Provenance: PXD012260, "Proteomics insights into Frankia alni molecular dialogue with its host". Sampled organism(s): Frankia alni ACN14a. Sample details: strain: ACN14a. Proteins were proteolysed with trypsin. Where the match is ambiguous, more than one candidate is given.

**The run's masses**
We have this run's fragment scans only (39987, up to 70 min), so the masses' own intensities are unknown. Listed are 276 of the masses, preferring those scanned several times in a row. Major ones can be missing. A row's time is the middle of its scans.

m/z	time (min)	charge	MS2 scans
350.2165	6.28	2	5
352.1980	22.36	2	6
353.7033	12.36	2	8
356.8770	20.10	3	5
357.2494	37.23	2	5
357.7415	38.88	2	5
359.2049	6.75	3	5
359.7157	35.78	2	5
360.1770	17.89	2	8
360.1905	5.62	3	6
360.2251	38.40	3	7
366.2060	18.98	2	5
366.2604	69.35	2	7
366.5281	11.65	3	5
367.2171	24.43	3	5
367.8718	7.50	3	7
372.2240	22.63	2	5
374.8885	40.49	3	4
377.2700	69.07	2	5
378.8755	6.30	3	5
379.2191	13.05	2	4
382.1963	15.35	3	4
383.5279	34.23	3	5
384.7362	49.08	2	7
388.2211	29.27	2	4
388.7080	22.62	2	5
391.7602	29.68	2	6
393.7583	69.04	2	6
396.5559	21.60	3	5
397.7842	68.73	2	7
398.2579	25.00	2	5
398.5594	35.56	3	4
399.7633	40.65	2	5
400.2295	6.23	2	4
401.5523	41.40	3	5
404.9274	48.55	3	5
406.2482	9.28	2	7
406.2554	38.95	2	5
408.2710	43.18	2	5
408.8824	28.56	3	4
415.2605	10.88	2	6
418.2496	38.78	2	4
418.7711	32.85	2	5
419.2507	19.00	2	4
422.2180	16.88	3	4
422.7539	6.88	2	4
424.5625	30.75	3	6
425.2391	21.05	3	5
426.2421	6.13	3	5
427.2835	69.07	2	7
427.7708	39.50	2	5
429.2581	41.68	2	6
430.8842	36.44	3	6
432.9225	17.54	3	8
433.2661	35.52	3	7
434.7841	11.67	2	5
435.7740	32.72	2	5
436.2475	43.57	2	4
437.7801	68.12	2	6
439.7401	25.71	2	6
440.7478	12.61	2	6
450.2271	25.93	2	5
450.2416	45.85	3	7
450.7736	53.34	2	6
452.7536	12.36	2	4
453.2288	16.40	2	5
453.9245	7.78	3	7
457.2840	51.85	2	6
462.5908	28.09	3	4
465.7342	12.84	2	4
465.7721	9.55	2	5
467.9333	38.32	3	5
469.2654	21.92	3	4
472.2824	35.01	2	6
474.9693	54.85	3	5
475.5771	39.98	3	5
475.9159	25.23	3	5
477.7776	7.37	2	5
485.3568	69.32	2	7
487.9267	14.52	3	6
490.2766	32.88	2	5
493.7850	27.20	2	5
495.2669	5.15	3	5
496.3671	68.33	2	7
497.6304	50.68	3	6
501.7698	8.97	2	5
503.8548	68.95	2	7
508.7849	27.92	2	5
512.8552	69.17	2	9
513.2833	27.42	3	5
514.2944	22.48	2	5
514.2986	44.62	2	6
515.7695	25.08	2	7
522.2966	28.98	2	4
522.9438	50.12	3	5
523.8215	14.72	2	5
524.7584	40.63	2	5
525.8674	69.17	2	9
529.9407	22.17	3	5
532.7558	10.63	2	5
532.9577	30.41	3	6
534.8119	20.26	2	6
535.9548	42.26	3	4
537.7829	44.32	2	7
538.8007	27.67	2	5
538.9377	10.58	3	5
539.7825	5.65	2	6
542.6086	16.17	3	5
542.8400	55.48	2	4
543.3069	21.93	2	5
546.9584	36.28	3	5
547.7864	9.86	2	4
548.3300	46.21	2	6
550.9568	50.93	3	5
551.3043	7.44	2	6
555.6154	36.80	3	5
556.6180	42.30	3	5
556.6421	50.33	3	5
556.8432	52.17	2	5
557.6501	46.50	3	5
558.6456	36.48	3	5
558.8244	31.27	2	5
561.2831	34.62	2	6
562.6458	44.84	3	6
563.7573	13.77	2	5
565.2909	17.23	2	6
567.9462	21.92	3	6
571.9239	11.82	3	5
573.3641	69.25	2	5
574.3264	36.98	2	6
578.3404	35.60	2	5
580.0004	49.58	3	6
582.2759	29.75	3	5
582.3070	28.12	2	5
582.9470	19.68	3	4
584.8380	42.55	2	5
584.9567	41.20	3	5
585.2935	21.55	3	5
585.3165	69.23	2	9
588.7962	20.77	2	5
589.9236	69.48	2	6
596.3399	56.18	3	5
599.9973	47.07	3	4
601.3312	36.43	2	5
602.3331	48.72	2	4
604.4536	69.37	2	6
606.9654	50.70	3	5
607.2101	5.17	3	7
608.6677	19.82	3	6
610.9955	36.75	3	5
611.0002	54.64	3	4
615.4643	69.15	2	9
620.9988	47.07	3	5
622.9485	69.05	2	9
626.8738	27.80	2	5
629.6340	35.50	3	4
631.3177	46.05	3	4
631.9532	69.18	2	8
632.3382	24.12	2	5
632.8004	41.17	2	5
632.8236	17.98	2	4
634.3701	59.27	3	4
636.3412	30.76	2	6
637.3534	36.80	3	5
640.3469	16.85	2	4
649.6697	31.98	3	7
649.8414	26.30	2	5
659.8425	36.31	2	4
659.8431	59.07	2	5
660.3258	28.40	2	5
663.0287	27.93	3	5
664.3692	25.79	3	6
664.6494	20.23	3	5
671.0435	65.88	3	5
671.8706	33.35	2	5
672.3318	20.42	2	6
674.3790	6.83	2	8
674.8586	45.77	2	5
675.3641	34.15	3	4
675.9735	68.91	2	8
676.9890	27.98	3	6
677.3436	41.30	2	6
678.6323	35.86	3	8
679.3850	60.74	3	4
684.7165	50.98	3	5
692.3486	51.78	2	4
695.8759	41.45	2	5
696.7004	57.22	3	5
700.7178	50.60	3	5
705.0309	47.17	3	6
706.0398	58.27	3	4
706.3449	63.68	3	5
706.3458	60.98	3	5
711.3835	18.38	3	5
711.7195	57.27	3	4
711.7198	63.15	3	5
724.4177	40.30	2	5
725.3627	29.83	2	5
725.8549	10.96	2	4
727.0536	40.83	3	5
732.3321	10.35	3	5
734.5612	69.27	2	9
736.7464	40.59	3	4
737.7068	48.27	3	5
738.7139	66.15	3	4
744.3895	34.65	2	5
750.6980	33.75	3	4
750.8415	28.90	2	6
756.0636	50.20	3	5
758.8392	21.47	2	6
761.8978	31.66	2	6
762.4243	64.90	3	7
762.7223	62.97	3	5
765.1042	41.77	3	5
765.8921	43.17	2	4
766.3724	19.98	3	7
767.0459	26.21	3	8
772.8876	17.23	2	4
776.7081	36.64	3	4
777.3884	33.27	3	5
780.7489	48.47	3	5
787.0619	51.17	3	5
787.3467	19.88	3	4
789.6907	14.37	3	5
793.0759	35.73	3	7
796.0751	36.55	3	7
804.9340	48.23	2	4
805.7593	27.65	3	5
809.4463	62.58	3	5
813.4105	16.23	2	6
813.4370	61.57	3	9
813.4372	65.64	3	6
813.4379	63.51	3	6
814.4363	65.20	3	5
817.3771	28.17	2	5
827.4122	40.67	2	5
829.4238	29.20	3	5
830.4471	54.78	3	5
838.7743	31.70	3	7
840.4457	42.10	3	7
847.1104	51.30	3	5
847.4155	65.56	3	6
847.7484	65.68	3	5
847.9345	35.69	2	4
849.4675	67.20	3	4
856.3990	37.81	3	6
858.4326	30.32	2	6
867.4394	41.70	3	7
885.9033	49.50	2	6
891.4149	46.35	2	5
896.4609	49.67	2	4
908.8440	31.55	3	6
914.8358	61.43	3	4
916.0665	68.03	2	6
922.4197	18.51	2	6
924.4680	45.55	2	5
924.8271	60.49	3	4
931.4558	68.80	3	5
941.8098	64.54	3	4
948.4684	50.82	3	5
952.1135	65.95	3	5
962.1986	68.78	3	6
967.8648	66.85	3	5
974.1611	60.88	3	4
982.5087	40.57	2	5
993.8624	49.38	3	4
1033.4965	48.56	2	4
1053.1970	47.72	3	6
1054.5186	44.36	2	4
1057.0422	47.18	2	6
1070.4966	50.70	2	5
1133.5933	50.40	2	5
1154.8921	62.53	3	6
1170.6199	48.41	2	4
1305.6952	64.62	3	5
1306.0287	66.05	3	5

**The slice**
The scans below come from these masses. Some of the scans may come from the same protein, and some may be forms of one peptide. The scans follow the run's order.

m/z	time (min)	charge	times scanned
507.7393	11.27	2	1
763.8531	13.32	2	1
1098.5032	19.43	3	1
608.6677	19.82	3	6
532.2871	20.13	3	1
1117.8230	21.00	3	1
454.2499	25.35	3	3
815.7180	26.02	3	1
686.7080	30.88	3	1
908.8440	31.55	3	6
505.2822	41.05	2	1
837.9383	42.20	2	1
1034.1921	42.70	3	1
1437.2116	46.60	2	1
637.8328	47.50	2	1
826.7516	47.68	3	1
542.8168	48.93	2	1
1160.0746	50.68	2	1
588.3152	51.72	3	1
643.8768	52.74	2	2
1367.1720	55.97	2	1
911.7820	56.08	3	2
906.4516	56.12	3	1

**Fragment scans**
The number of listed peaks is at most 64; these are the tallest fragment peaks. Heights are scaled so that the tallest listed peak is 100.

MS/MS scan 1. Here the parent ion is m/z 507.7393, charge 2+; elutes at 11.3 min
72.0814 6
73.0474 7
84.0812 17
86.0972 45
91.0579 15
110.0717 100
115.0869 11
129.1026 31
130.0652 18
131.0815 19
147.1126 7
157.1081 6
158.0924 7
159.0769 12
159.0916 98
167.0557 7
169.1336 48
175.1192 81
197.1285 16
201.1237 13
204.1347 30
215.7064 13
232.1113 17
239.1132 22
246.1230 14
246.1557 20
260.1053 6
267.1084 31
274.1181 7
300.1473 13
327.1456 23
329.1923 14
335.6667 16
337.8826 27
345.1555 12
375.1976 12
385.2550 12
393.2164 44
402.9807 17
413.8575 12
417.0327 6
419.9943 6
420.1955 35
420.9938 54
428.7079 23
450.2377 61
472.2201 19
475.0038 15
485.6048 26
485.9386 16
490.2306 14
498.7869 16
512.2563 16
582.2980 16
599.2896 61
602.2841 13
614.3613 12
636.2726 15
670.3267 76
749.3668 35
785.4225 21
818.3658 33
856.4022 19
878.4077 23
What it could be:
  ASWASHEAR [0.99]
Source protein: Oxidoreductase (FRAAL0915, Q0RS84)
Peak assignments: 175.12 = y(1), 246.16 = y(2), 375.20 = y(3), 512.26 = y(4), 599.29 = y(5), 300.15 = y(5)++, 670.33 = y(6), 335.67 = y(6)++, 856.40 = y(7), 428.71 = y(7)++, 472.22 = y(8)++, 159.08 = b(2), 345.16 = b(3), 157.11 = y(1)-H2O, 158.09 = y(1)-NH3, 420.20 = y(7)-NH3++, 327.15 = b(3)-H2O, 131.08 = a(2), 239.11 = int. HE-CO, 246.12 = int. SW-CO, 267.11 = int. HE, 274.12 = int. SW, 110.07 = imm H, 159.09 = imm W

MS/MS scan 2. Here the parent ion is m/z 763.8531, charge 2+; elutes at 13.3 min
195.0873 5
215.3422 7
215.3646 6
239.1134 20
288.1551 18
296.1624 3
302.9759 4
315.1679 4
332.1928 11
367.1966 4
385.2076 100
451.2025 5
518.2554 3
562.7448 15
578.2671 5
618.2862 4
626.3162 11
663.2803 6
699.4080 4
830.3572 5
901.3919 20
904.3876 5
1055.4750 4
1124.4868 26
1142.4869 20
What it could be:
  THGPGQHDAPGSPPTA [0.90]
Source protein: Uncharacterized protein (FRAAL1024, Q0RRX6)
Peak assignments: 288.16 = y(3), 385.21 = y(4), 626.32 = y(7), 239.11 = b(2), 578.27 = b(6), 830.36 = b(8), 901.39 = b(9), 451.20 = b(9)++, 1055.48 = b(11), 1142.49 = b(12), 367.20 = y(4)-H2O, 1124.49 = b(12)-H2O, 562.74 = b(12)-H2O++, 195.09 = int. HG, 296.16 = int. PPT

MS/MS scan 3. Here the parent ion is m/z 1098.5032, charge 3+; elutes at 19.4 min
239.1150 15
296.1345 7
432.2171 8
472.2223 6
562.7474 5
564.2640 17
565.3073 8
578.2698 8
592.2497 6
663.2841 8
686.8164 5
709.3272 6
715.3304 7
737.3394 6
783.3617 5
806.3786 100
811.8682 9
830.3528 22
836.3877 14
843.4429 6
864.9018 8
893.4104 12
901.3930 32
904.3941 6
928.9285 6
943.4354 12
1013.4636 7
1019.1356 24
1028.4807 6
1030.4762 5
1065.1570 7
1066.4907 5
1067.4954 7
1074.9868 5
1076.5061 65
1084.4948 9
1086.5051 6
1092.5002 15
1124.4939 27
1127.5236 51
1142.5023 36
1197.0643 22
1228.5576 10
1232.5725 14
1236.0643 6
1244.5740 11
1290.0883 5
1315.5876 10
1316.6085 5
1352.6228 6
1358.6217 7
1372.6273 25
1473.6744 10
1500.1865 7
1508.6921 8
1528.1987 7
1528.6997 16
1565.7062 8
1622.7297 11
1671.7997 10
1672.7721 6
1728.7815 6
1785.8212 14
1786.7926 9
Against scan 2, the neutral mass is about 1766.80 Da heavier. Shared peaks include that scan's b(2), b(6), b(8), b(9) and b(12).
What it could be:
  THGPGQHDAPGSPPTAGGPTTGSTPSHPGGYGAER [0.99]
Source protein: Uncharacterized protein (FRAAL1024, Q0RRX6)
Peak assignments: 432.22 = y(4), 709.33 = y(7), 806.38 = y(8), 943.44 = y(9), 472.22 = y(9)++, 1030.48 = y(10), 1127.52 = y(11), 564.26 = y(11)++, 1228.56 = y(12), 1315.59 = y(13), 1372.63 = y(14), 686.82 = y(14)++, 1473.67 = y(15), 737.34 = y(15)++, 836.39 = y(17)++, 1728.78 = y(18), 864.90 = y(18)++, 1785.82 = y(19), 893.41 = y(19)++, 928.93 = y(20)++, 1076.51 = y(23)++, 1197.06 = y(26)++, 1232.57 = y(27)++, 1290.09 = y(28)++, 1358.62 = y(29)++, 1528.20 = y(33)++, 1019.14 = y(33)+++, 239.12 = b(2), 296.13 = b(3), 578.27 = b(6), 715.33 = b(7), 830.35 = b(8), 901.39 = b(9), 1142.50 = b(12), 1508.69 = b(16), 1565.71 = b(17), 783.36 = b(17)++, 1622.73 = b(18), 811.87 = b(18)++, 1244.57 = b(27)++, 1067.50 = y(23)-H2O++, 1124.49 = b(12)-H2O, 562.75 = b(12)-H2O++, 1074.99 = b(24)-H2O++, 1236.06 = b(27)-NH3++, 1092.50 = precursor-H2O+++, 1528.70 = y(33)++ 13C

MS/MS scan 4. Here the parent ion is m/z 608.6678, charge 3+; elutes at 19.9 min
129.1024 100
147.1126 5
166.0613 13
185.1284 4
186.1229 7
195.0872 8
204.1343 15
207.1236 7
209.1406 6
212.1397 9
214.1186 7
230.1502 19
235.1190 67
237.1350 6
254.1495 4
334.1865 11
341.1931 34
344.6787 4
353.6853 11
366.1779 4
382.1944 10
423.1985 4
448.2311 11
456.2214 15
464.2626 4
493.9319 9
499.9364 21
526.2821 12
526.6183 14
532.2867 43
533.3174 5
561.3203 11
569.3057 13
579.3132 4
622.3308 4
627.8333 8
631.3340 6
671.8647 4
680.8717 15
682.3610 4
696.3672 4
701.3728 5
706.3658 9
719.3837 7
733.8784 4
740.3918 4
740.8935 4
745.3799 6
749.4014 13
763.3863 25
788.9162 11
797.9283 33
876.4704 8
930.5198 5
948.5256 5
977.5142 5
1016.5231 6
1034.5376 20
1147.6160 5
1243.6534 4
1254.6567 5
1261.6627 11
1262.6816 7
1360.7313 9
What it could be:
  TKPHVNIGTIGHIDHGK [0.99]
Source protein: Elongation factor Tu (tuf, Q0RRS3)
Peak assignments: 147.11 = y(1), 204.13 = y(2), 341.19 = y(3), 456.22 = y(4), 569.31 = y(5), 706.37 = y(6), 353.69 = y(6)++, 763.39 = y(7), 382.19 = y(7)++, 876.47 = y(8), 977.51 = y(9), 1034.54 = y(10), 1147.62 = y(11), 1261.66 = y(12), 631.33 = y(12)++, 1360.73 = y(13), 680.87 = y(13)++, 749.40 = y(14)++, 499.94 = y(14)+++, 797.93 = y(15)++, 532.29 = y(15)+++, 230.15 = b(2), 464.26 = b(4), 948.53 = b(9), 129.10 = y(1)-H2O, 186.12 = y(2)-H2O, 344.68 = y(6)-H2O++, 745.38 = y(7)-H2O, 1016.52 = y(10)-H2O, 1243.65 = y(12)-H2O, 622.33 = y(12)-H2O++, 671.86 = y(13)-H2O++, 740.39 = y(14)-H2O++, 740.89 = y(14)-NH3++, 788.92 = y(15)-H2O++, 212.14 = b(2)-H2O, 930.52 = b(9)-H2O, 195.09 = int. GH, 207.12 = int. PH-CO, 209.14 = int. HV-CO, 214.12 = int. VN, 235.12 = int. PH, 237.14 = int. HV, 334.19 = int. PHV, 366.18 = int. HID, 423.20 = int. GHID, 448.23 = int. PHVN

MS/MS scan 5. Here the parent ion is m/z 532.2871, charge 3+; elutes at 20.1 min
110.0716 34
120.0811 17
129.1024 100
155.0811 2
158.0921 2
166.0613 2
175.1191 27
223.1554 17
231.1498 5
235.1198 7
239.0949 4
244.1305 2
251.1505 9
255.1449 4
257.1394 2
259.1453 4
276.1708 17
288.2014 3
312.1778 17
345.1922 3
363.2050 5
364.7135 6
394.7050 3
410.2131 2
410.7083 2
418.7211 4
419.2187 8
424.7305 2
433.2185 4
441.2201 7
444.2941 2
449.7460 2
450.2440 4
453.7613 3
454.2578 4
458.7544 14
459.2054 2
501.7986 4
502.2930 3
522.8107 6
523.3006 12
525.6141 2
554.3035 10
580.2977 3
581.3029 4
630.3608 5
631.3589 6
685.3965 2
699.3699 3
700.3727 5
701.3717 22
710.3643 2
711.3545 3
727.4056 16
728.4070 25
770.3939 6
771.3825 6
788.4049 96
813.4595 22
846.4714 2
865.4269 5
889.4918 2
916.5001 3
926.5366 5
What it could be: unknown

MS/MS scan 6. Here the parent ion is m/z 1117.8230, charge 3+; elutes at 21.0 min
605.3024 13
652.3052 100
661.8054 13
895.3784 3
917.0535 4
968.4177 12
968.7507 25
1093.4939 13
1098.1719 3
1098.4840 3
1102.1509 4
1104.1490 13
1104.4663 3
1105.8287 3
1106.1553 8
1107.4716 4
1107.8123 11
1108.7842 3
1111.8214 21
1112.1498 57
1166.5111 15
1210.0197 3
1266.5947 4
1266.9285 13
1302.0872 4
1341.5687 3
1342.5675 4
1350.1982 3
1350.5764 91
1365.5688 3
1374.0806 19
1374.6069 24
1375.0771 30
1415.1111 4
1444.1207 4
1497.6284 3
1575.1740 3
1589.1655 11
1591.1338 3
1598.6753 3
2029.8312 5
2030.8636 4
What it could be:
  GYVERPSGSGGSGSGGSGSGYGERPSSGADAGYGER [0.60]
Source protein: Uncharacterized protein (FRAAL1024, Q0RRX6), if the peptide is right
Peak assignments: 652.31 = y(6), 895.38 = y(9), 1166.51 = y(12), 661.81 = y(13)++, 1210.02 = y(27)++, 1374.08 = y(31)++, 605.30 = b(5), 2029.83 = b(23), 1093.49 = b(24)++, 1350.58 = b(30)++, 1589.17 = b(35)++, 1365.57 = y(31)-NH3++, 1374.61 = b(16)-H2O, 1341.57 = b(30)-H2O++, 1111.82 = precursor-H2O+++, 1112.15 = precursor-NH3+++

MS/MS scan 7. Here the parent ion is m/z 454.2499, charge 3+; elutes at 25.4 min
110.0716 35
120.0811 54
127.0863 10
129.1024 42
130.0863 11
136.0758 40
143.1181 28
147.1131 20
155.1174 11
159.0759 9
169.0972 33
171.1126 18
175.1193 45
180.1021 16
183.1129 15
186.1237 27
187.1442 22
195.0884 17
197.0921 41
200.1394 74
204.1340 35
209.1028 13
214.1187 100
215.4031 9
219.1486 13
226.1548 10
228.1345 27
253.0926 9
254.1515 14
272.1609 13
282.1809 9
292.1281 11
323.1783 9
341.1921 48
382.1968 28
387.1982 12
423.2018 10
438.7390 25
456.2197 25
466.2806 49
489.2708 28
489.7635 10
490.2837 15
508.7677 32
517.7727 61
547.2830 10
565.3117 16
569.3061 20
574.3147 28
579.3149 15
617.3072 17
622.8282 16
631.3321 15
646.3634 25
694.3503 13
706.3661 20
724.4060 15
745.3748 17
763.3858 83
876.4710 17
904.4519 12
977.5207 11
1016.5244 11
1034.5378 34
Relative to scan 4, this peptide measures about 463.25 Da lighter. The peaks in common include that scan's y(5), y(6), y(7), y(7)++, y(8), y(9), y(10) and y(12)++. Moved by the same mass, divided by the ion's charge: that scan's y(14)++ to 517.77 (y(10)++ here).
What it could be:
  VNIGTIGHIDHGK [0.99]
Source protein: Elongation factor Tu (tuf, Q0RRS3)
Peak assignments: 147.11 = y(1), 204.13 = y(2), 341.19 = y(3), 456.22 = y(4), 569.31 = y(5), 706.37 = y(6), 763.39 = y(7), 382.20 = y(7)++, 876.47 = y(8), 438.74 = y(8)++, 977.52 = y(9), 1034.54 = y(10), 517.77 = y(10)++, 574.31 = y(11)++, 631.33 = y(12)++, 214.12 = b(2), 129.10 = y(1)-H2O, 130.09 = y(1)-NH3, 745.37 = y(7)-H2O, 1016.52 = y(10)-H2O, 508.77 = y(10)-H2O++, 565.31 = y(11)-H2O++, 622.83 = y(12)-NH3++, 197.09 = b(2)-NH3, 186.12 = a(2), 143.12 = int. IG-CO, 159.08 = int. GT, 171.11 = int. IG, 195.09 = int. GH, 200.14 = int. NI-CO, 228.13 = int. NI, 253.09 = int. DH, 254.15 = int. IGT-H2O, 272.16 = int. IGT, 423.20 = int. GHID, 110.07 = imm H

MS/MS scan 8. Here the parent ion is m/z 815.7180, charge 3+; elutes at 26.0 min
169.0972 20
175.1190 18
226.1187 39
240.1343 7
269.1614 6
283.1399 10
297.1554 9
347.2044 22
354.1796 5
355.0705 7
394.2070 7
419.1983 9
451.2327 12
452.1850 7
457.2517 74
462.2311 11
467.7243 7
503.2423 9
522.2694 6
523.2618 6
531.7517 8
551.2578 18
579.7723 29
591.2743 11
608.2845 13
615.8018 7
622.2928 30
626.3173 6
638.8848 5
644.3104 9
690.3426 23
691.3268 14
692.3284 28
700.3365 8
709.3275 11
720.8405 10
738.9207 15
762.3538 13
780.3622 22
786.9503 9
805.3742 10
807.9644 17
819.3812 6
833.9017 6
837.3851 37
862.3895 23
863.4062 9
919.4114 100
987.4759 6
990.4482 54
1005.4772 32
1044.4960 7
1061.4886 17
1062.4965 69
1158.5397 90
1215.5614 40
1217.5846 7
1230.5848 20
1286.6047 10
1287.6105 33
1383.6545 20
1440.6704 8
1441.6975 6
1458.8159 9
What it could be:
  HGEQVASAGPAGPAGPAAGGDVEDTAR [0.99]
Source protein: Oxidoreductase (FRAAL0915, Q0RS84)
Peak assignments: 175.12 = y(1), 347.20 = y(3), 462.23 = y(4), 591.27 = y(5), 690.34 = y(6), 805.37 = y(7), 862.39 = y(8), 919.41 = y(9), 990.45 = y(10), 1061.49 = y(11), 1158.54 = y(12), 579.77 = y(12)++, 1215.56 = y(13), 608.28 = y(13)++, 1286.60 = y(14), 1383.65 = y(15), 692.33 = y(15)++, 1440.67 = y(16), 720.84 = y(16)++, 452.19 = b(4), 551.26 = b(5), 622.29 = b(6), 709.33 = b(7), 780.36 = b(8), 837.39 = b(9), 419.20 = b(9)++, 467.72 = b(10)++, 1005.48 = b(11), 503.24 = b(11)++, 1062.50 = b(12), 531.75 = b(12)++, 1230.58 = b(14), 615.80 = b(14)++, 1287.61 = b(15), 644.31 = b(15)++, 762.35 = b(8)-H2O, 819.38 = b(9)-H2O, 1044.50 = b(12)-H2O, 523.26 = a(5), 169.10 = int. PA, 226.12 = int. AGP, 240.13 = int. PAA, 283.14 = int. GPAG, 297.16 = int. AGPA, 354.18 = int. PAAGG, 394.21 = int. PAGPA, 451.23 = int. PAGPAG

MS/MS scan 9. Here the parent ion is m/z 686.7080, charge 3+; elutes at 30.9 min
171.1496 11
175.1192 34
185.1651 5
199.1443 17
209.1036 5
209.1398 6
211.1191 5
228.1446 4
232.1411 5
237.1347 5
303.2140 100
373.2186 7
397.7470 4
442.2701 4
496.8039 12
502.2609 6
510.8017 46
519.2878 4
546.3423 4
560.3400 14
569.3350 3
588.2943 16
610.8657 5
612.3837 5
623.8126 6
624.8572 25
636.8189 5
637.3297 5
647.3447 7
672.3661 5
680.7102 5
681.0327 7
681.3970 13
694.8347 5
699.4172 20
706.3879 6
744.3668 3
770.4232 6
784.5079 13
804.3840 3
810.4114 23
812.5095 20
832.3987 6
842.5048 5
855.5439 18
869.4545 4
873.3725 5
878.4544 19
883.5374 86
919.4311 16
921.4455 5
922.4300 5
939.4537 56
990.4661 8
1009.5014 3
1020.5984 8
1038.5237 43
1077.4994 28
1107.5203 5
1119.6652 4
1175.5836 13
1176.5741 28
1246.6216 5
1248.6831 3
What it could be:
  ARGITISIAHVEYQTDKR [0.99]
Source protein: Elongation factor Tu (tuf, Q0RRS3)
Peak assignments: 175.12 = y(1), 303.21 = y(2), 519.29 = y(4), 647.34 = y(5), 810.41 = y(6), 939.45 = y(7), 1038.52 = y(8), 1175.58 = y(9), 588.29 = y(9)++, 1246.62 = y(10), 623.81 = y(10)++, 228.14 = b(2), 612.38 = b(6), 699.42 = b(7), 883.54 = b(9), 442.27 = b(9)++, 1020.60 = b(10), 510.80 = b(10)++, 1119.67 = b(11), 560.34 = b(11)++, 624.86 = b(12)++, 706.39 = b(13)++, 770.42 = b(14)++, 878.45 = b(16)++, 502.26 = y(4)-NH3, 921.45 = y(7)-H2O, 922.43 = y(7)-NH3, 211.12 = b(2)-NH3, 681.40 = b(7)-H2O, 397.75 = b(8)-H2O++, 869.45 = b(16)-H2O++, 855.54 = a(9), 680.71 = precursor-H2O+++, 681.03 = precursor-NH3+++, 209.10 = int. AH, 209.14 = int. HV-CO, 237.13 = int. HV

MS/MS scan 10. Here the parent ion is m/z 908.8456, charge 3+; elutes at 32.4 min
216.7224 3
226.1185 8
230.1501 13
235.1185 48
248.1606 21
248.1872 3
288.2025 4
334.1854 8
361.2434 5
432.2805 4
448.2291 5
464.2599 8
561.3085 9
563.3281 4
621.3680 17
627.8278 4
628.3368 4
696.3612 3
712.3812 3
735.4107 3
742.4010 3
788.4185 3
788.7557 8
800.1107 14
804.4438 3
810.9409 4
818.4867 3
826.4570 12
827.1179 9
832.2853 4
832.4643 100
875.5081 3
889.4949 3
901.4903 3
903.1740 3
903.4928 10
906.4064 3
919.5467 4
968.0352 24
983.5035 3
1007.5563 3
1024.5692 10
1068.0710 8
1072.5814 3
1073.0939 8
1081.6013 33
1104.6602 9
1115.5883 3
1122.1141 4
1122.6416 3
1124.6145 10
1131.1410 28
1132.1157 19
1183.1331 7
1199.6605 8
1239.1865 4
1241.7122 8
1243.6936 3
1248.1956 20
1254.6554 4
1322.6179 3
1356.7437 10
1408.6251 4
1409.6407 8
Against scan 4, this peptide measures about 900.53 Da heavier. Recurring here: that scan's b(2) and b(4). Moved by the same mass, divided by the ion's charge: that scan's y(2) to 1104.66 (y(11) here), y(3) to 1241.71 (y(12) here), y(4) to 1356.74 (y(13) here), y(7)++ to 832.46 (y(16)++ here), y(12)++ to 1081.60 (y(21)++ here).
What it could be:
  TKPHVNIGTIGHIDHGKTTLTAAITK [0.99]
Source protein: Elongation factor Tu (tuf, Q0RRS3)
Peak assignments: 248.16 = y(2), 361.24 = y(3), 432.28 = y(4), 818.49 = y(8), 919.55 = y(9), 1104.66 = y(11), 1241.71 = y(12), 621.37 = y(12)++, 1356.74 = y(13), 735.41 = y(14)++, 832.46 = y(16)++, 968.04 = y(19)++, 1024.57 = y(20)++, 1081.60 = y(21)++, 1131.14 = y(22)++, 1199.66 = y(23)++, 800.11 = y(23)+++, 1248.20 = y(24)++, 230.15 = b(2), 464.26 = b(4), 563.33 = b(5), 628.34 = b(12)++, 742.40 = b(14)++, 810.94 = b(15)++, 903.49 = b(17)++, 1239.19 = b(24)++, 1072.58 = y(21)-H2O++, 1073.09 = y(21)-NH3++, 1122.11 = y(22)-H2O++, 903.17 = precursor-NH3+++, 235.12 = int. PH, 334.19 = int. PHV, 448.23 = int. PHVN

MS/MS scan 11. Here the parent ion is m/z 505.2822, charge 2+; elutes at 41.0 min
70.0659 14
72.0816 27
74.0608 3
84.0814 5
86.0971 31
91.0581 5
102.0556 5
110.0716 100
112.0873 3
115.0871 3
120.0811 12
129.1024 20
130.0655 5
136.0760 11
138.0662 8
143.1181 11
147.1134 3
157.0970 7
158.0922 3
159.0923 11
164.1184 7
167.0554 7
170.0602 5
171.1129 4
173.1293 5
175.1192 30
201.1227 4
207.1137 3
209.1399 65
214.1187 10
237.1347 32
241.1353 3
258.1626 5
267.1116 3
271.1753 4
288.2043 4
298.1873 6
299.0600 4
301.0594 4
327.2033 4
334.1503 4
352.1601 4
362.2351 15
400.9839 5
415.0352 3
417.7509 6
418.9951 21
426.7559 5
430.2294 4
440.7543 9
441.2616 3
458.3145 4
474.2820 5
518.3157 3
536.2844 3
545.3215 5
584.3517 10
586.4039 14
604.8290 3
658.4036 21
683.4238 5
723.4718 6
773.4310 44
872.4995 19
What it could be:
  HVDLAWIR [0.99]
Source protein: Oxidoreductase (FRAAL0915, Q0RS84)
Peak assignments: 175.12 = y(1), 288.20 = y(2), 474.28 = y(3), 545.32 = y(4), 658.40 = y(5), 773.43 = y(6), 872.50 = y(7), 237.13 = b(2), 352.16 = b(3), 536.28 = b(5), 158.09 = y(1)-NH3, 271.18 = y(2)-NH3, 334.15 = b(3)-H2O, 209.14 = a(2), 72.08 = imm V, 86.10 = imm L/I, 110.07 = imm H, 112.09 = imm R-NH3, 159.09 = imm W

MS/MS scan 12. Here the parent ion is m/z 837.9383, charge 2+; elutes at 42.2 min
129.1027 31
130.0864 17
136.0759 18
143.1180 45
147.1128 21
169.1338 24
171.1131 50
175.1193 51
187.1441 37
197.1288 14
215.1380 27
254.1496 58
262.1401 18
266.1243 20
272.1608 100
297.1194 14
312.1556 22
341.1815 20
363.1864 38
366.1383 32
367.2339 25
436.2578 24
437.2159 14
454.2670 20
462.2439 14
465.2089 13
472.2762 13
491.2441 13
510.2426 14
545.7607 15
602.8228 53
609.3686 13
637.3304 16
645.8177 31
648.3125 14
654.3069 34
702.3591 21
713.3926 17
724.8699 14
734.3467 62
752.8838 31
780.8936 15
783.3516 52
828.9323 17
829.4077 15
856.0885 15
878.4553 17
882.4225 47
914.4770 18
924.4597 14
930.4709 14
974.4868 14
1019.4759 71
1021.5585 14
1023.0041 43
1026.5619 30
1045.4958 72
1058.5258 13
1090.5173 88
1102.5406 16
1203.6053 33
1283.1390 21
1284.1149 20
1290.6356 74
What it could be:
  GITISIAHVEYQTDK [0.99]
Source protein: Elongation factor Tu (tuf, Q0RRS3)
Peak assignments: 147.11 = y(1), 262.14 = y(2), 363.19 = y(3), 491.24 = y(4), 654.31 = y(5), 783.35 = y(6), 882.42 = y(7), 1019.48 = y(8), 510.24 = y(8)++, 1090.52 = y(9), 545.76 = y(9)++, 1203.61 = y(10), 1290.64 = y(11), 645.82 = y(11)++, 702.36 = y(12)++, 752.88 = y(13)++, 171.11 = b(2), 272.16 = b(3), 472.28 = b(5), 1021.56 = b(10), 129.10 = y(1)-H2O, 130.09 = y(1)-NH3, 254.15 = b(3)-H2O, 367.23 = b(4)-H2O, 454.27 = b(5)-H2O, 143.12 = a(2), 828.93 = precursor-H2O++, 187.14 = int. IT-CO, 197.13 = int. IT-H2O, 215.14 = int. IT, 437.22 = int. AHVE, 136.08 = imm Y

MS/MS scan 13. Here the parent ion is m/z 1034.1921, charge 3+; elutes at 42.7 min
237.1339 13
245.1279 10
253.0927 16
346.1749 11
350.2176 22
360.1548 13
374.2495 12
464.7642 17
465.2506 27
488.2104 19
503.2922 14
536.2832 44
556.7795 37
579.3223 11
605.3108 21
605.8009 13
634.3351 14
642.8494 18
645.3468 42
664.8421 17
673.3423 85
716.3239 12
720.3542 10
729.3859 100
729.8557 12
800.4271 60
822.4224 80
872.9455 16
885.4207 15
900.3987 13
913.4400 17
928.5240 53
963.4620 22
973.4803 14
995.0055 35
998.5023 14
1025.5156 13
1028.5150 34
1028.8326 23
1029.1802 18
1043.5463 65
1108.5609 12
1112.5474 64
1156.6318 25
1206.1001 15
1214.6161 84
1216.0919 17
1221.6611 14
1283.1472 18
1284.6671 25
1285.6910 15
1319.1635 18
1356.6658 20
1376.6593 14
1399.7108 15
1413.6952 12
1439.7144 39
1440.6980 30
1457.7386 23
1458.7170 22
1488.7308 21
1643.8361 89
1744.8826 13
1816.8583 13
What it could be:
  VLHDAHPDLNPFTPFDQIDKAPEEKAR [0.99]
Source protein: Elongation factor Tu (tuf, Q0RRS3)
Peak assignments: 374.25 = y(3), 503.29 = y(4), 729.39 = y(6), 800.43 = y(7), 928.52 = y(8), 464.76 = y(8)++, 1043.55 = y(9), 1156.63 = y(10), 642.85 = y(11)++, 1399.71 = y(12), 1643.84 = y(14), 822.42 = y(14)++, 1744.88 = y(15), 872.95 = y(15)++, 995.01 = y(17)++, 1108.56 = y(19)++, 1214.62 = y(21)++, 1283.15 = y(22)++, 350.22 = b(3), 465.25 = b(4), 536.28 = b(5), 673.34 = b(6), 885.42 = b(8), 998.50 = b(9), 1112.55 = b(10), 556.78 = b(10)++, 605.31 = b(11)++, 1356.67 = b(12), 1816.86 = b(16), 634.34 = y(11)-NH3++, 1206.10 = y(21)-NH3++, 1439.71 = b(13)-H2O, 1440.70 = b(13)-NH3, 720.35 = b(13)-H2O++, 645.35 = a(6), 1028.52 = precursor-NH3+++, 245.13 = int. PF, 253.09 = int. HD, 346.17 = int. PFT, 360.15 = int. PFD, 488.21 = int. PFDQ, 716.32 = int. PFDQID

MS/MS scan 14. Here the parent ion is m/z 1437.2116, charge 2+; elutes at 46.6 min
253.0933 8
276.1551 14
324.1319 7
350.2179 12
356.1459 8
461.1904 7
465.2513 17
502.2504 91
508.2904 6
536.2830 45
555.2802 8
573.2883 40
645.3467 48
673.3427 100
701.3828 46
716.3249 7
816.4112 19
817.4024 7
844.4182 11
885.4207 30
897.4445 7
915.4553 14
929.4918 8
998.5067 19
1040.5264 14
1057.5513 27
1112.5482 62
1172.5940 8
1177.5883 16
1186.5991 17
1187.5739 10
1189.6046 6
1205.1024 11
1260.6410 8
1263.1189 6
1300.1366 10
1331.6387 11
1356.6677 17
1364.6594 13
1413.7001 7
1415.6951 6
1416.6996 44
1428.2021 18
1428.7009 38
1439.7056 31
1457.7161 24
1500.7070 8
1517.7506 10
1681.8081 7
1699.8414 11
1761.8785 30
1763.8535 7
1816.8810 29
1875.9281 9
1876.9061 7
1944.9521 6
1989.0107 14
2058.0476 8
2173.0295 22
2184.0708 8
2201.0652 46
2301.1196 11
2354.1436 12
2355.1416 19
Relative to scan 13, this peptide measures about 227.15 Da lighter. The peaks in common include scan 13's b(4), b(5), b(6), b(8), b(9), b(10), b(12) and b(16). Shifted by that mass: that scan's y(6) to 502.25 (y(4) here), y(7) to 573.29 (y(5) here), y(8) to 701.38 (y(6) here), y(9) to 816.41 (y(7) here), y(10) to 929.49 (y(8) here).
What it could be:
  VLHDAHPDLNPFTPFDQIDKAPEEK [0.99]
Source protein: Elongation factor Tu (tuf, Q0RRS3)
Peak assignments: 276.16 = y(2), 502.25 = y(4), 573.29 = y(5), 701.38 = y(6), 816.41 = y(7), 929.49 = y(8), 1057.55 = y(9), 1172.59 = y(10), 1416.70 = y(12), 1517.75 = y(13), 1761.88 = y(15), 1875.93 = y(16), 1989.01 = y(17), 2201.07 = y(19), 1205.10 = y(21)++, 350.22 = b(3), 465.25 = b(4), 536.28 = b(5), 673.34 = b(6), 885.42 = b(8), 998.51 = b(9), 1112.55 = b(10), 1356.67 = b(12), 1457.72 = b(13), 1816.88 = b(16), 1944.95 = b(17), 2173.03 = b(19), 2301.12 = b(20), 1186.60 = b(21)++, 555.28 = y(5)-H2O, 1040.53 = y(9)-NH3, 1500.71 = y(13)-NH3, 2184.07 = y(19)-NH3, 1439.71 = b(13)-H2O, 2354.14 = b(21)-H2O, 2355.14 = b(21)-NH3, 1177.59 = b(21)-H2O++, 508.29 = a(5), 645.35 = a(6), 1428.20 = precursor-H2O++, 1428.70 = precursor-NH3++, 253.09 = int. HD, 324.13 = int. HDA, 356.15 = int. PEE, 461.19 = int. HDAH, 716.32 = int. PFDQID

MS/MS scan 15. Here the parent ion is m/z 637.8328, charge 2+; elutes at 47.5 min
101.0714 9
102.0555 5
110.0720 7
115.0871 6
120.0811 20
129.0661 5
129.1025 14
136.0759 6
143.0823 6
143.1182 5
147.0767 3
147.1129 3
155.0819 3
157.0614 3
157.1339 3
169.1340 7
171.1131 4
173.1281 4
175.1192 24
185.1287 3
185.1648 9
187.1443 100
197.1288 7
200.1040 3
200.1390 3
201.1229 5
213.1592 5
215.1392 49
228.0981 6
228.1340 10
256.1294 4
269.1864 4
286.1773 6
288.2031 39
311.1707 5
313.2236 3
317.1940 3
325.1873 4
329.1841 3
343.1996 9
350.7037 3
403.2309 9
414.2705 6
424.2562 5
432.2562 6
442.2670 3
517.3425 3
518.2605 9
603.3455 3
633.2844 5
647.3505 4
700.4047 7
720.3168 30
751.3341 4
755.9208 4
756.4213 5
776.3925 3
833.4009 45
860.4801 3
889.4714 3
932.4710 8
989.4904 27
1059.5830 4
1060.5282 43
What it could be:
  TLAGVLSDDDLR [0.99]
Source protein: Glycosyl transferase (FRAAL1773, Q0RPV4)
Peak assignments: 175.12 = y(1), 288.20 = y(2), 403.23 = y(3), 518.26 = y(4), 633.28 = y(5), 720.32 = y(6), 833.40 = y(7), 932.47 = y(8), 989.49 = y(9), 1060.53 = y(10), 215.14 = b(2), 286.18 = b(3), 343.20 = b(4), 442.27 = b(5), 197.13 = b(2)-H2O, 325.19 = b(4)-H2O, 424.26 = b(5)-H2O, 187.14 = a(2), 414.27 = a(5), 101.07 = int. AG-CO, 129.07 = int. AG, 157.13 = int. LA-CO, 173.13 = int. LS-CO, 185.13 = int. LA, 185.16 = int. VL-CO, 201.12 = int. LS, 213.16 = int. VL, 228.13 = int. AGV

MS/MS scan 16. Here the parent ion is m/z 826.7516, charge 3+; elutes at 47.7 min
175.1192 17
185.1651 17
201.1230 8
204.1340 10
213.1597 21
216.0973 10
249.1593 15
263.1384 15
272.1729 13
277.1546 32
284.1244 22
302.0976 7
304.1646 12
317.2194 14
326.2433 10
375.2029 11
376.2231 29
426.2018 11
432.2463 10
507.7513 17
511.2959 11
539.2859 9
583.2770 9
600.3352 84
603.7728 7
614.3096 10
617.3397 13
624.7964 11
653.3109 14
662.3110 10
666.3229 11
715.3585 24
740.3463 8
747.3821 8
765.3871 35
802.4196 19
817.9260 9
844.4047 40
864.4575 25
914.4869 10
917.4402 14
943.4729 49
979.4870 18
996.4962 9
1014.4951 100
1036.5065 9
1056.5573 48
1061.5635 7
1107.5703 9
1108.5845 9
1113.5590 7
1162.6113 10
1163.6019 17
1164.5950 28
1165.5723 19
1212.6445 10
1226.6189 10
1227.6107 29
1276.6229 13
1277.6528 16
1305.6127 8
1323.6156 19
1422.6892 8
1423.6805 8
What it could be:
  IAGHTDAVVDGETGVLVEDPADLGK [0.99]
Source protein: Glycosyl transferase (FRAAL1773, Q0RPV4)
Peak assignments: 204.13 = y(2), 317.22 = y(3), 432.25 = y(4), 600.34 = y(6), 715.36 = y(7), 844.40 = y(8), 943.47 = y(9), 1056.56 = y(10), 1212.64 = y(12), 666.32 = b(7), 765.39 = b(8), 864.46 = b(9), 979.49 = b(10), 1036.51 = b(11), 583.28 = b(12)++, 1323.62 = b(14), 662.31 = b(14)++, 1422.69 = b(15), 817.93 = b(17)++, 747.38 = b(8)-H2O, 624.80 = b(13)-H2O++, 1305.61 = b(14)-H2O, 653.31 = b(14)-H2O++, 185.17 = int. VL-CO, 213.16 = int. VL, 284.12 = int. DPA, 302.10 = int. DGE, 1423.68 = b(15) 13C

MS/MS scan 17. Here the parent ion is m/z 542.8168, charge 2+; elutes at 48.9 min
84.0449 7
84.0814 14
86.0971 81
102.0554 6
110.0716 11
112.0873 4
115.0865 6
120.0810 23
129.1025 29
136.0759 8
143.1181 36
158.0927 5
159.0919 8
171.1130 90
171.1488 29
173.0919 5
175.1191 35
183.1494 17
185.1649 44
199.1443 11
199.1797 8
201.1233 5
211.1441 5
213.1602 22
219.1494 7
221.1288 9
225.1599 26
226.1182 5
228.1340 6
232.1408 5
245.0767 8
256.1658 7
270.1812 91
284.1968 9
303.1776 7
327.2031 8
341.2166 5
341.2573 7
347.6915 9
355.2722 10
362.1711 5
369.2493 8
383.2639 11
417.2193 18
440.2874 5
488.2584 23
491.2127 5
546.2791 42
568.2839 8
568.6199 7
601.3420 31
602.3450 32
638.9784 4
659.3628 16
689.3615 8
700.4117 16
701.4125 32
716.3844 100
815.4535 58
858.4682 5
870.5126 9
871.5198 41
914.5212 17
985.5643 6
What it could be:
  VAVVGLGWAGR [0.99]
Source protein: Oxidoreductase (FRAAL0915, Q0RS84)
Peak assignments: 175.12 = y(1), 232.14 = y(2), 303.18 = y(3), 546.28 = y(5), 659.36 = y(6), 716.38 = y(7), 815.45 = y(8), 914.52 = y(9), 985.56 = y(10), 171.11 = b(2), 270.18 = b(3), 369.25 = b(4), 158.09 = y(1)-NH3, 143.12 = a(2), 341.26 = a(4), 171.15 = int. VV-CO, 199.14 = int. VV, 228.13 = int. GLG, 256.17 = int. VVG, 327.20 = int. AVVG, 86.10 = imm L/I, 112.09 = imm R-NH3, 159.09 = imm W

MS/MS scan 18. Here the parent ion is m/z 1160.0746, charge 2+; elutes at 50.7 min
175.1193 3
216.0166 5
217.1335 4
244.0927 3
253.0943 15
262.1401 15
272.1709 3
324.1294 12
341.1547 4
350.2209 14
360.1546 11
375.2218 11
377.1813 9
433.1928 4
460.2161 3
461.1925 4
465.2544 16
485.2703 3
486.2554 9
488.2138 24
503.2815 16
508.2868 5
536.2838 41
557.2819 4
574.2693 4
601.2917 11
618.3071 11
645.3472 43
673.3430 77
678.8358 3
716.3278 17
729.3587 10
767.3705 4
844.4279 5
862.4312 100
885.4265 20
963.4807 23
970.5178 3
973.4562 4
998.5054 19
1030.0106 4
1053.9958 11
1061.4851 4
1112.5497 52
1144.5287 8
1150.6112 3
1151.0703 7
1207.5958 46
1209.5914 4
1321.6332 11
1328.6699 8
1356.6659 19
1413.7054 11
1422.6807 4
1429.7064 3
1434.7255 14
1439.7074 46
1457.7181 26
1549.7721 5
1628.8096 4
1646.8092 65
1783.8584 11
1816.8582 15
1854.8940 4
Against scan 14, this peptide measures about 554.27 Da lighter. Recurring here: that scan's b(5), b(6), b(8), b(9), b(10), b(12), b(13) and b(16). Shifted by that mass: that scan's y(7) to 262.14 (y(2) here), y(8) to 375.22 (y(3) here), y(9) to 503.28 (y(4) here), y(10) to 618.31 (y(5) here), y(12) to 862.43 (y(7) here).
What it could be:
  VLHDAHPDLNPFTPFDQIDK [0.99]
Source protein: Elongation factor Tu (tuf, Q0RRS3)
Peak assignments: 262.14 = y(2), 375.22 = y(3), 503.28 = y(4), 618.31 = y(5), 862.43 = y(7), 963.48 = y(8), 1207.60 = y(10), 1321.63 = y(11), 1434.73 = y(12), 1549.77 = y(13), 1646.81 = y(14), 1783.86 = y(15), 1854.89 = y(16), 1054.00 = y(18)++, 350.22 = b(3), 465.25 = b(4), 536.28 = b(5), 673.34 = b(6), 885.43 = b(8), 998.51 = b(9), 1112.55 = b(10), 1209.59 = b(11), 1356.67 = b(12), 678.84 = b(12)++, 1457.72 = b(13), 729.36 = b(13)++, 1816.86 = b(16), 485.27 = y(4)-H2O, 486.26 = y(4)-NH3, 601.29 = y(5)-NH3, 844.43 = y(7)-H2O, 1628.81 = y(14)-H2O, 1439.71 = b(13)-H2O, 508.29 = a(5), 645.35 = a(6), 1328.67 = a(12), 1151.07 = precursor-H2O++, 244.09 = int. DQ, 253.09 = int. HD, 324.13 = int. HDA, 360.15 = int. PFD, 460.22 = int. NPFT, 461.19 = int. HDAH, 488.21 = int. PFDQ, 716.33 = int. PFDQID

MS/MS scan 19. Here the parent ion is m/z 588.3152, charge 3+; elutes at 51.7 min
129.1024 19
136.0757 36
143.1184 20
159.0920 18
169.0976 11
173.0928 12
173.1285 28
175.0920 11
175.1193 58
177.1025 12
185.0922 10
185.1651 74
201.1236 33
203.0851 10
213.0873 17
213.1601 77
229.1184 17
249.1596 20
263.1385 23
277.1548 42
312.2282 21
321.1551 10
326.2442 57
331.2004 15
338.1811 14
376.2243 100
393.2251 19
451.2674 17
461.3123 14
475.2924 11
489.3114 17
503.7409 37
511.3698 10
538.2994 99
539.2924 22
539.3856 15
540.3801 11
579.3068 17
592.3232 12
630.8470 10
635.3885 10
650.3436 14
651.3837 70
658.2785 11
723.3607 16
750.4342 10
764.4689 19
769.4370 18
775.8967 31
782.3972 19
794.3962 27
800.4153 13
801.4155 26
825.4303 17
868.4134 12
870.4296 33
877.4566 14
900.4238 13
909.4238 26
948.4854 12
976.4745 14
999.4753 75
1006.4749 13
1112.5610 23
What it could be:
  LVGRVDDDELLSLYR [0.99]
Source protein: Glycosyl transferase (FRAAL1773, Q0RPV4)
Peak assignments: 175.12 = y(1), 338.18 = y(2), 451.27 = y(3), 538.30 = y(4), 651.38 = y(5), 764.47 = y(6), 775.90 = y(13)++, 825.43 = y(14)++, 213.16 = b(2), 870.43 = b(8), 999.48 = b(9), 1112.56 = b(10), 321.16 = y(2)-NH3, 185.17 = a(2), 173.13 = int. LS-CO, 201.12 = int. LS, 249.16 = int. LY-CO, 277.15 = int. LY, 136.08 = imm Y

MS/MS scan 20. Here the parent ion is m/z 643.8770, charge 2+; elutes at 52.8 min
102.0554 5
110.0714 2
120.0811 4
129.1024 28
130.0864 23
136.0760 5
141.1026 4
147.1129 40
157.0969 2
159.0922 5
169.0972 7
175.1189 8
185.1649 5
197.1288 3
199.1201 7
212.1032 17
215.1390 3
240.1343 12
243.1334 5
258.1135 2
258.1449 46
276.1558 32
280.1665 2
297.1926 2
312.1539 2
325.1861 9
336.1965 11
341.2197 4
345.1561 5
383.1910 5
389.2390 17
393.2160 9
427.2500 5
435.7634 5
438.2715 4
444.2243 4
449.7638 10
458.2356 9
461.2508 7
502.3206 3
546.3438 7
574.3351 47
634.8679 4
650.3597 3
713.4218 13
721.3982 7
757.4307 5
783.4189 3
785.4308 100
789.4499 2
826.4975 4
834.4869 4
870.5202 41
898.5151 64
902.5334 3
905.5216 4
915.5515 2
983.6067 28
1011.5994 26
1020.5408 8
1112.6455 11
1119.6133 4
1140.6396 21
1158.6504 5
What it could be: unassigned
Seems to contain ions of: APVDAIAFSLQR (2+, m/z 644.35): 169.10 = b(2), 175.12 = y(1), 383.19 = b(4), 650.36 = y(5), 721.40 = y(6), 834.49 = y(7), 905.52 = y(8), 1020.54 = y(9), 1119.61 = y(10)

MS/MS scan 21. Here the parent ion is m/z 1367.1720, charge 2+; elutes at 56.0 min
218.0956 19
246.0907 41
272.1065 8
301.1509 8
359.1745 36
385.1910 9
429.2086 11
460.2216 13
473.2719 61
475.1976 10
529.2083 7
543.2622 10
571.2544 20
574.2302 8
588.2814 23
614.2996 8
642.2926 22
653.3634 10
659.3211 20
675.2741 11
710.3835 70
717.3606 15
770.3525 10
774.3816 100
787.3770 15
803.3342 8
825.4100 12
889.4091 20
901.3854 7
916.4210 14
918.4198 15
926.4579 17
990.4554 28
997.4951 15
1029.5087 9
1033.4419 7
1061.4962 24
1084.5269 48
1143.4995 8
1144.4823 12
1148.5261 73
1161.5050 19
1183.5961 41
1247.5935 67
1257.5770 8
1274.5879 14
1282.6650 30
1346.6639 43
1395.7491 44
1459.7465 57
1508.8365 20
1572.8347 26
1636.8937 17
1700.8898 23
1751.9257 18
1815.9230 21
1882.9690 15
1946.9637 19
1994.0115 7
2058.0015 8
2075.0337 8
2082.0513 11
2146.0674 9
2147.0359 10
What it could be:
  NMITGAAQMDGAILVVSATDGPM(+15.99)PQTK [0.99]
Source protein: Elongation factor Tu (tuf, Q0RRS3)
Peak assignments: 473.27 = y(4), 717.36 = y(6), 774.38 = y(7), 889.41 = y(8), 990.46 = y(9), 1061.50 = y(10), 1148.53 = y(11), 1247.59 = y(12), 1346.66 = y(13), 1459.75 = y(14), 1572.83 = y(15), 1700.89 = y(17), 1815.92 = y(18), 1946.96 = y(19), 2075.03 = y(20), 2146.07 = y(21), 246.09 = b(2), 359.17 = b(3), 460.22 = b(4), 588.28 = b(6), 659.32 = b(7), 787.38 = b(8), 918.42 = b(9), 1033.44 = b(10), 1161.51 = b(12), 1274.59 = b(13), 653.36 = y(6)-CH4SO, 710.38 = y(7)-CH4SO, 825.41 = y(8)-CH4SO, 926.46 = y(9)-CH4SO, 997.50 = y(10)-CH4SO, 1084.53 = y(11)-CH4SO, 1183.60 = y(12)-CH4SO, 1282.67 = y(13)-CH4SO, 1395.75 = y(14)-CH4SO, 1508.84 = y(15)-CH4SO, 1636.89 = y(17)-CH4SO, 1751.93 = y(18)-CH4SO, 1882.97 = y(19)-CH4SO, 2058.00 = y(20)-NH3, 2082.05 = y(21)-CH4SO, 571.25 = b(6)-NH3, 642.29 = b(7)-NH3, 770.35 = b(8)-NH3, 901.39 = b(9)-NH3, 1143.50 = b(12)-H2O, 1144.48 = b(12)-NH3, 218.10 = a(2), 301.15 = int. TGAA

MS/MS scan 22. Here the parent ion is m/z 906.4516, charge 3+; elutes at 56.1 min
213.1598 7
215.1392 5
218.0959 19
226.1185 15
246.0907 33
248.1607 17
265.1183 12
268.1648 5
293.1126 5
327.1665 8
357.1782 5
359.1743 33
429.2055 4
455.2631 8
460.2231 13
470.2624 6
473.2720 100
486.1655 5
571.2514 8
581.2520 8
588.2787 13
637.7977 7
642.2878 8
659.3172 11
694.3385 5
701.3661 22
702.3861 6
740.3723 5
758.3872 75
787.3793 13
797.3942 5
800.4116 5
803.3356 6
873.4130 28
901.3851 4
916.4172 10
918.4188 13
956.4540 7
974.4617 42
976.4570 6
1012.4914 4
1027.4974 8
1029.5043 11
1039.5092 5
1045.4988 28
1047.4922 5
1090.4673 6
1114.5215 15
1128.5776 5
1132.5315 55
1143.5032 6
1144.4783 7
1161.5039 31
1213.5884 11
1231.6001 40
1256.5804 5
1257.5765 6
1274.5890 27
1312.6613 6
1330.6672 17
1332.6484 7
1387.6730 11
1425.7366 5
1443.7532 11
Relative to scan 21, this peptide measures about 16.00 Da lighter. The peaks in common include that scan's b(4), b(6), b(7), b(8), b(9), b(12), b(13) and y(4). Shifted by that mass: that scan's y(6) to 701.37, y(7) to 758.39, y(8) to 873.41, y(9) to 974.46, y(10) to 1045.50.
What it could be:
  NMITGAAQMDGAILVVSATDGPMPQTK [0.99]
Source protein: Elongation factor Tu (tuf, Q0RRS3)
Peak assignments: 248.16 = y(2), 473.27 = y(4), 701.37 = y(6), 758.39 = y(7), 873.41 = y(8), 974.46 = y(9), 1045.50 = y(10), 1132.53 = y(11), 1231.60 = y(12), 1330.67 = y(13), 1443.75 = y(14), 246.09 = b(2), 359.17 = b(3), 460.22 = b(4), 588.28 = b(6), 659.32 = b(7), 787.38 = b(8), 918.42 = b(9), 1090.47 = b(11), 1161.50 = b(12), 1274.59 = b(13), 1387.67 = b(14), 455.26 = y(4)-H2O, 740.37 = y(7)-H2O, 956.45 = y(9)-H2O, 1027.50 = y(10)-H2O, 1114.52 = y(11)-H2O, 1213.59 = y(12)-H2O, 1312.66 = y(13)-H2O, 1425.74 = y(14)-H2O, 571.25 = b(6)-NH3, 642.29 = b(7)-NH3, 901.39 = b(9)-NH3, 1143.50 = b(12)-H2O, 1144.48 = b(12)-NH3, 1256.58 = b(13)-H2O, 218.10 = a(2), 213.16 = int. LV, 215.14 = int. IT, 226.12 = int. PQ, 327.17 = int. PQT, 357.18 = int. DGAI, 1257.58 = b(13)-H2O 13C

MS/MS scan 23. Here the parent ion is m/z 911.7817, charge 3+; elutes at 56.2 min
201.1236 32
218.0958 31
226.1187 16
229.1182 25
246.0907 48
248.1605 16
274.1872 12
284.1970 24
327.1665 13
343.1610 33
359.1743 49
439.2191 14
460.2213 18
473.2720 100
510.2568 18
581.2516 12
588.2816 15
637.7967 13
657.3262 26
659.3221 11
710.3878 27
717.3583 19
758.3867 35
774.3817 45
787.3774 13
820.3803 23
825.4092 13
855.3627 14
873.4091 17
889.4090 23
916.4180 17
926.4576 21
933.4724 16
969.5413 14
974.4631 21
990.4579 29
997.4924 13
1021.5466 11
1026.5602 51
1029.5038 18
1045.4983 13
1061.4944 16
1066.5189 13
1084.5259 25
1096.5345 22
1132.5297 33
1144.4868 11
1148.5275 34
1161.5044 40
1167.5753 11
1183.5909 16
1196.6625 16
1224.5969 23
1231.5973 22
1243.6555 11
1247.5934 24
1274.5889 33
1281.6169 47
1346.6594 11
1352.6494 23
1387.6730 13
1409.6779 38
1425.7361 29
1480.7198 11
The same neutral mass as scan 21, at another charge and at about the same time. The peaks in common include that scan's y(6), y(7), y(8), y(9), y(10), y(11), y(12) and y(13).
What it could be:
  NMITGAAQMDGAILVVSATDGPM(+15.99)PQTK [0.99]
Source protein: Elongation factor Tu (tuf, Q0RRS3)
Peak assignments: 248.16 = y(2), 473.27 = y(4), 717.36 = y(6), 774.38 = y(7), 889.41 = y(8), 990.46 = y(9), 1061.49 = y(10), 1148.53 = y(11), 1247.59 = y(12), 1346.66 = y(13), 246.09 = b(2), 359.17 = b(3), 460.22 = b(4), 588.28 = b(6), 659.32 = b(7), 787.38 = b(8), 1161.50 = b(12), 1274.59 = b(13), 1387.67 = b(14), 710.39 = y(7)-CH4SO, 825.41 = y(8)-CH4SO, 926.46 = y(9)-CH4SO, 997.49 = y(10)-CH4SO, 1084.53 = y(11)-CH4SO, 1183.59 = y(12)-CH4SO, 1029.50 = y(20)-NH3++, 1144.49 = b(12)-NH3, 218.10 = a(2), 226.12 = int. PQ, 327.17 = int. PQT

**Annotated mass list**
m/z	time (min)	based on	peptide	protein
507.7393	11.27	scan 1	ASWASHEAR	Oxidoreductase (Q0RS84)
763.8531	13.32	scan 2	THGPGQHDAPGSPPTA	Uncharacterized protein (Q0RRX6)
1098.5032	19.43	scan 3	THGPGQHDAPGSPPTAGGPTTGSTPSHPGGYGAER	Uncharacterized protein (Q0RRX6)
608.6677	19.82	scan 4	TKPHVNIGTIGHIDHGK	tuf
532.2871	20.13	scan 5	not assigned	-
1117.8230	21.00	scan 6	GYVERPSGSGGSGSGGSGSGYGERPSSGADAGYGER (uncertain)	Uncharacterized protein (Q0RRX6), if the peptide is right
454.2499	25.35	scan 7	VNIGTIGHIDHGK	tuf
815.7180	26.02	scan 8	HGEQVASAGPAGPAGPAAGGDVEDTAR	Oxidoreductase (Q0RS84)
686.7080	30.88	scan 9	ARGITISIAHVEYQTDKR	tuf
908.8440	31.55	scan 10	TKPHVNIGTIGHIDHGKTTLTAAITK	tuf
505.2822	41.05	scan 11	HVDLAWIR	Oxidoreductase (Q0RS84)
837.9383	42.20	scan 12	GITISIAHVEYQTDK	tuf
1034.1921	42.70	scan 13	VLHDAHPDLNPFTPFDQIDKAPEEKAR	tuf
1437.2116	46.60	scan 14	VLHDAHPDLNPFTPFDQIDKAPEEK	tuf
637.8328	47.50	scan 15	TLAGVLSDDDLR	Glycosyl transferase (Q0RPV4)
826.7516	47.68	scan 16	IAGHTDAVVDGETGVLVEDPADLGK	Glycosyl transferase (Q0RPV4)
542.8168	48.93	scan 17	VAVVGLGWAGR	Oxidoreductase (Q0RS84)
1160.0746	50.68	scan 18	VLHDAHPDLNPFTPFDQIDK	tuf
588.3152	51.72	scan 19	LVGRVDDDELLSLYR	Glycosyl transferase (Q0RPV4)
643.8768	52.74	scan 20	not assigned	-
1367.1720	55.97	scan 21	NMITGAAQMDGAILVVSATDGPM(+15.99)PQTK	tuf
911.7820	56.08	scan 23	NMITGAAQMDGAILVVSATDGPM(+15.99)PQTK	tuf
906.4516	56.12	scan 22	NMITGAAQMDGAILVVSATDGPMPQTK	tuf

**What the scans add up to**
- Scans 1, 8, 11 and 17: 4 peptides of Oxidoreductase (FRAAL0915, Q0RS84). These scans cover residues 3-13, 143-150, 215-241 and 256-264 of its 370 residues.
- Scans 2 and 3: 2 peptides of Uncharacterized protein (FRAAL1024, Q0RRX6). These scans cover residues 48-82 of its 142 residues. Scan 6 may belong here too.
- Scans 4, 7, 9, 10, 12, 13, 14, 18, 21, 22 and 23: 9 peptides of Elongation factor Tu (tuf, Q0RRS3). These scans cover residues 9-77 and 93-119 of its 397 residues.
- Scans 15, 16 and 19: 3 peptides of Glycosyl transferase (FRAAL1773, Q0RPV4). These scans cover residues 319-333 and 366-402 of its 454 residues.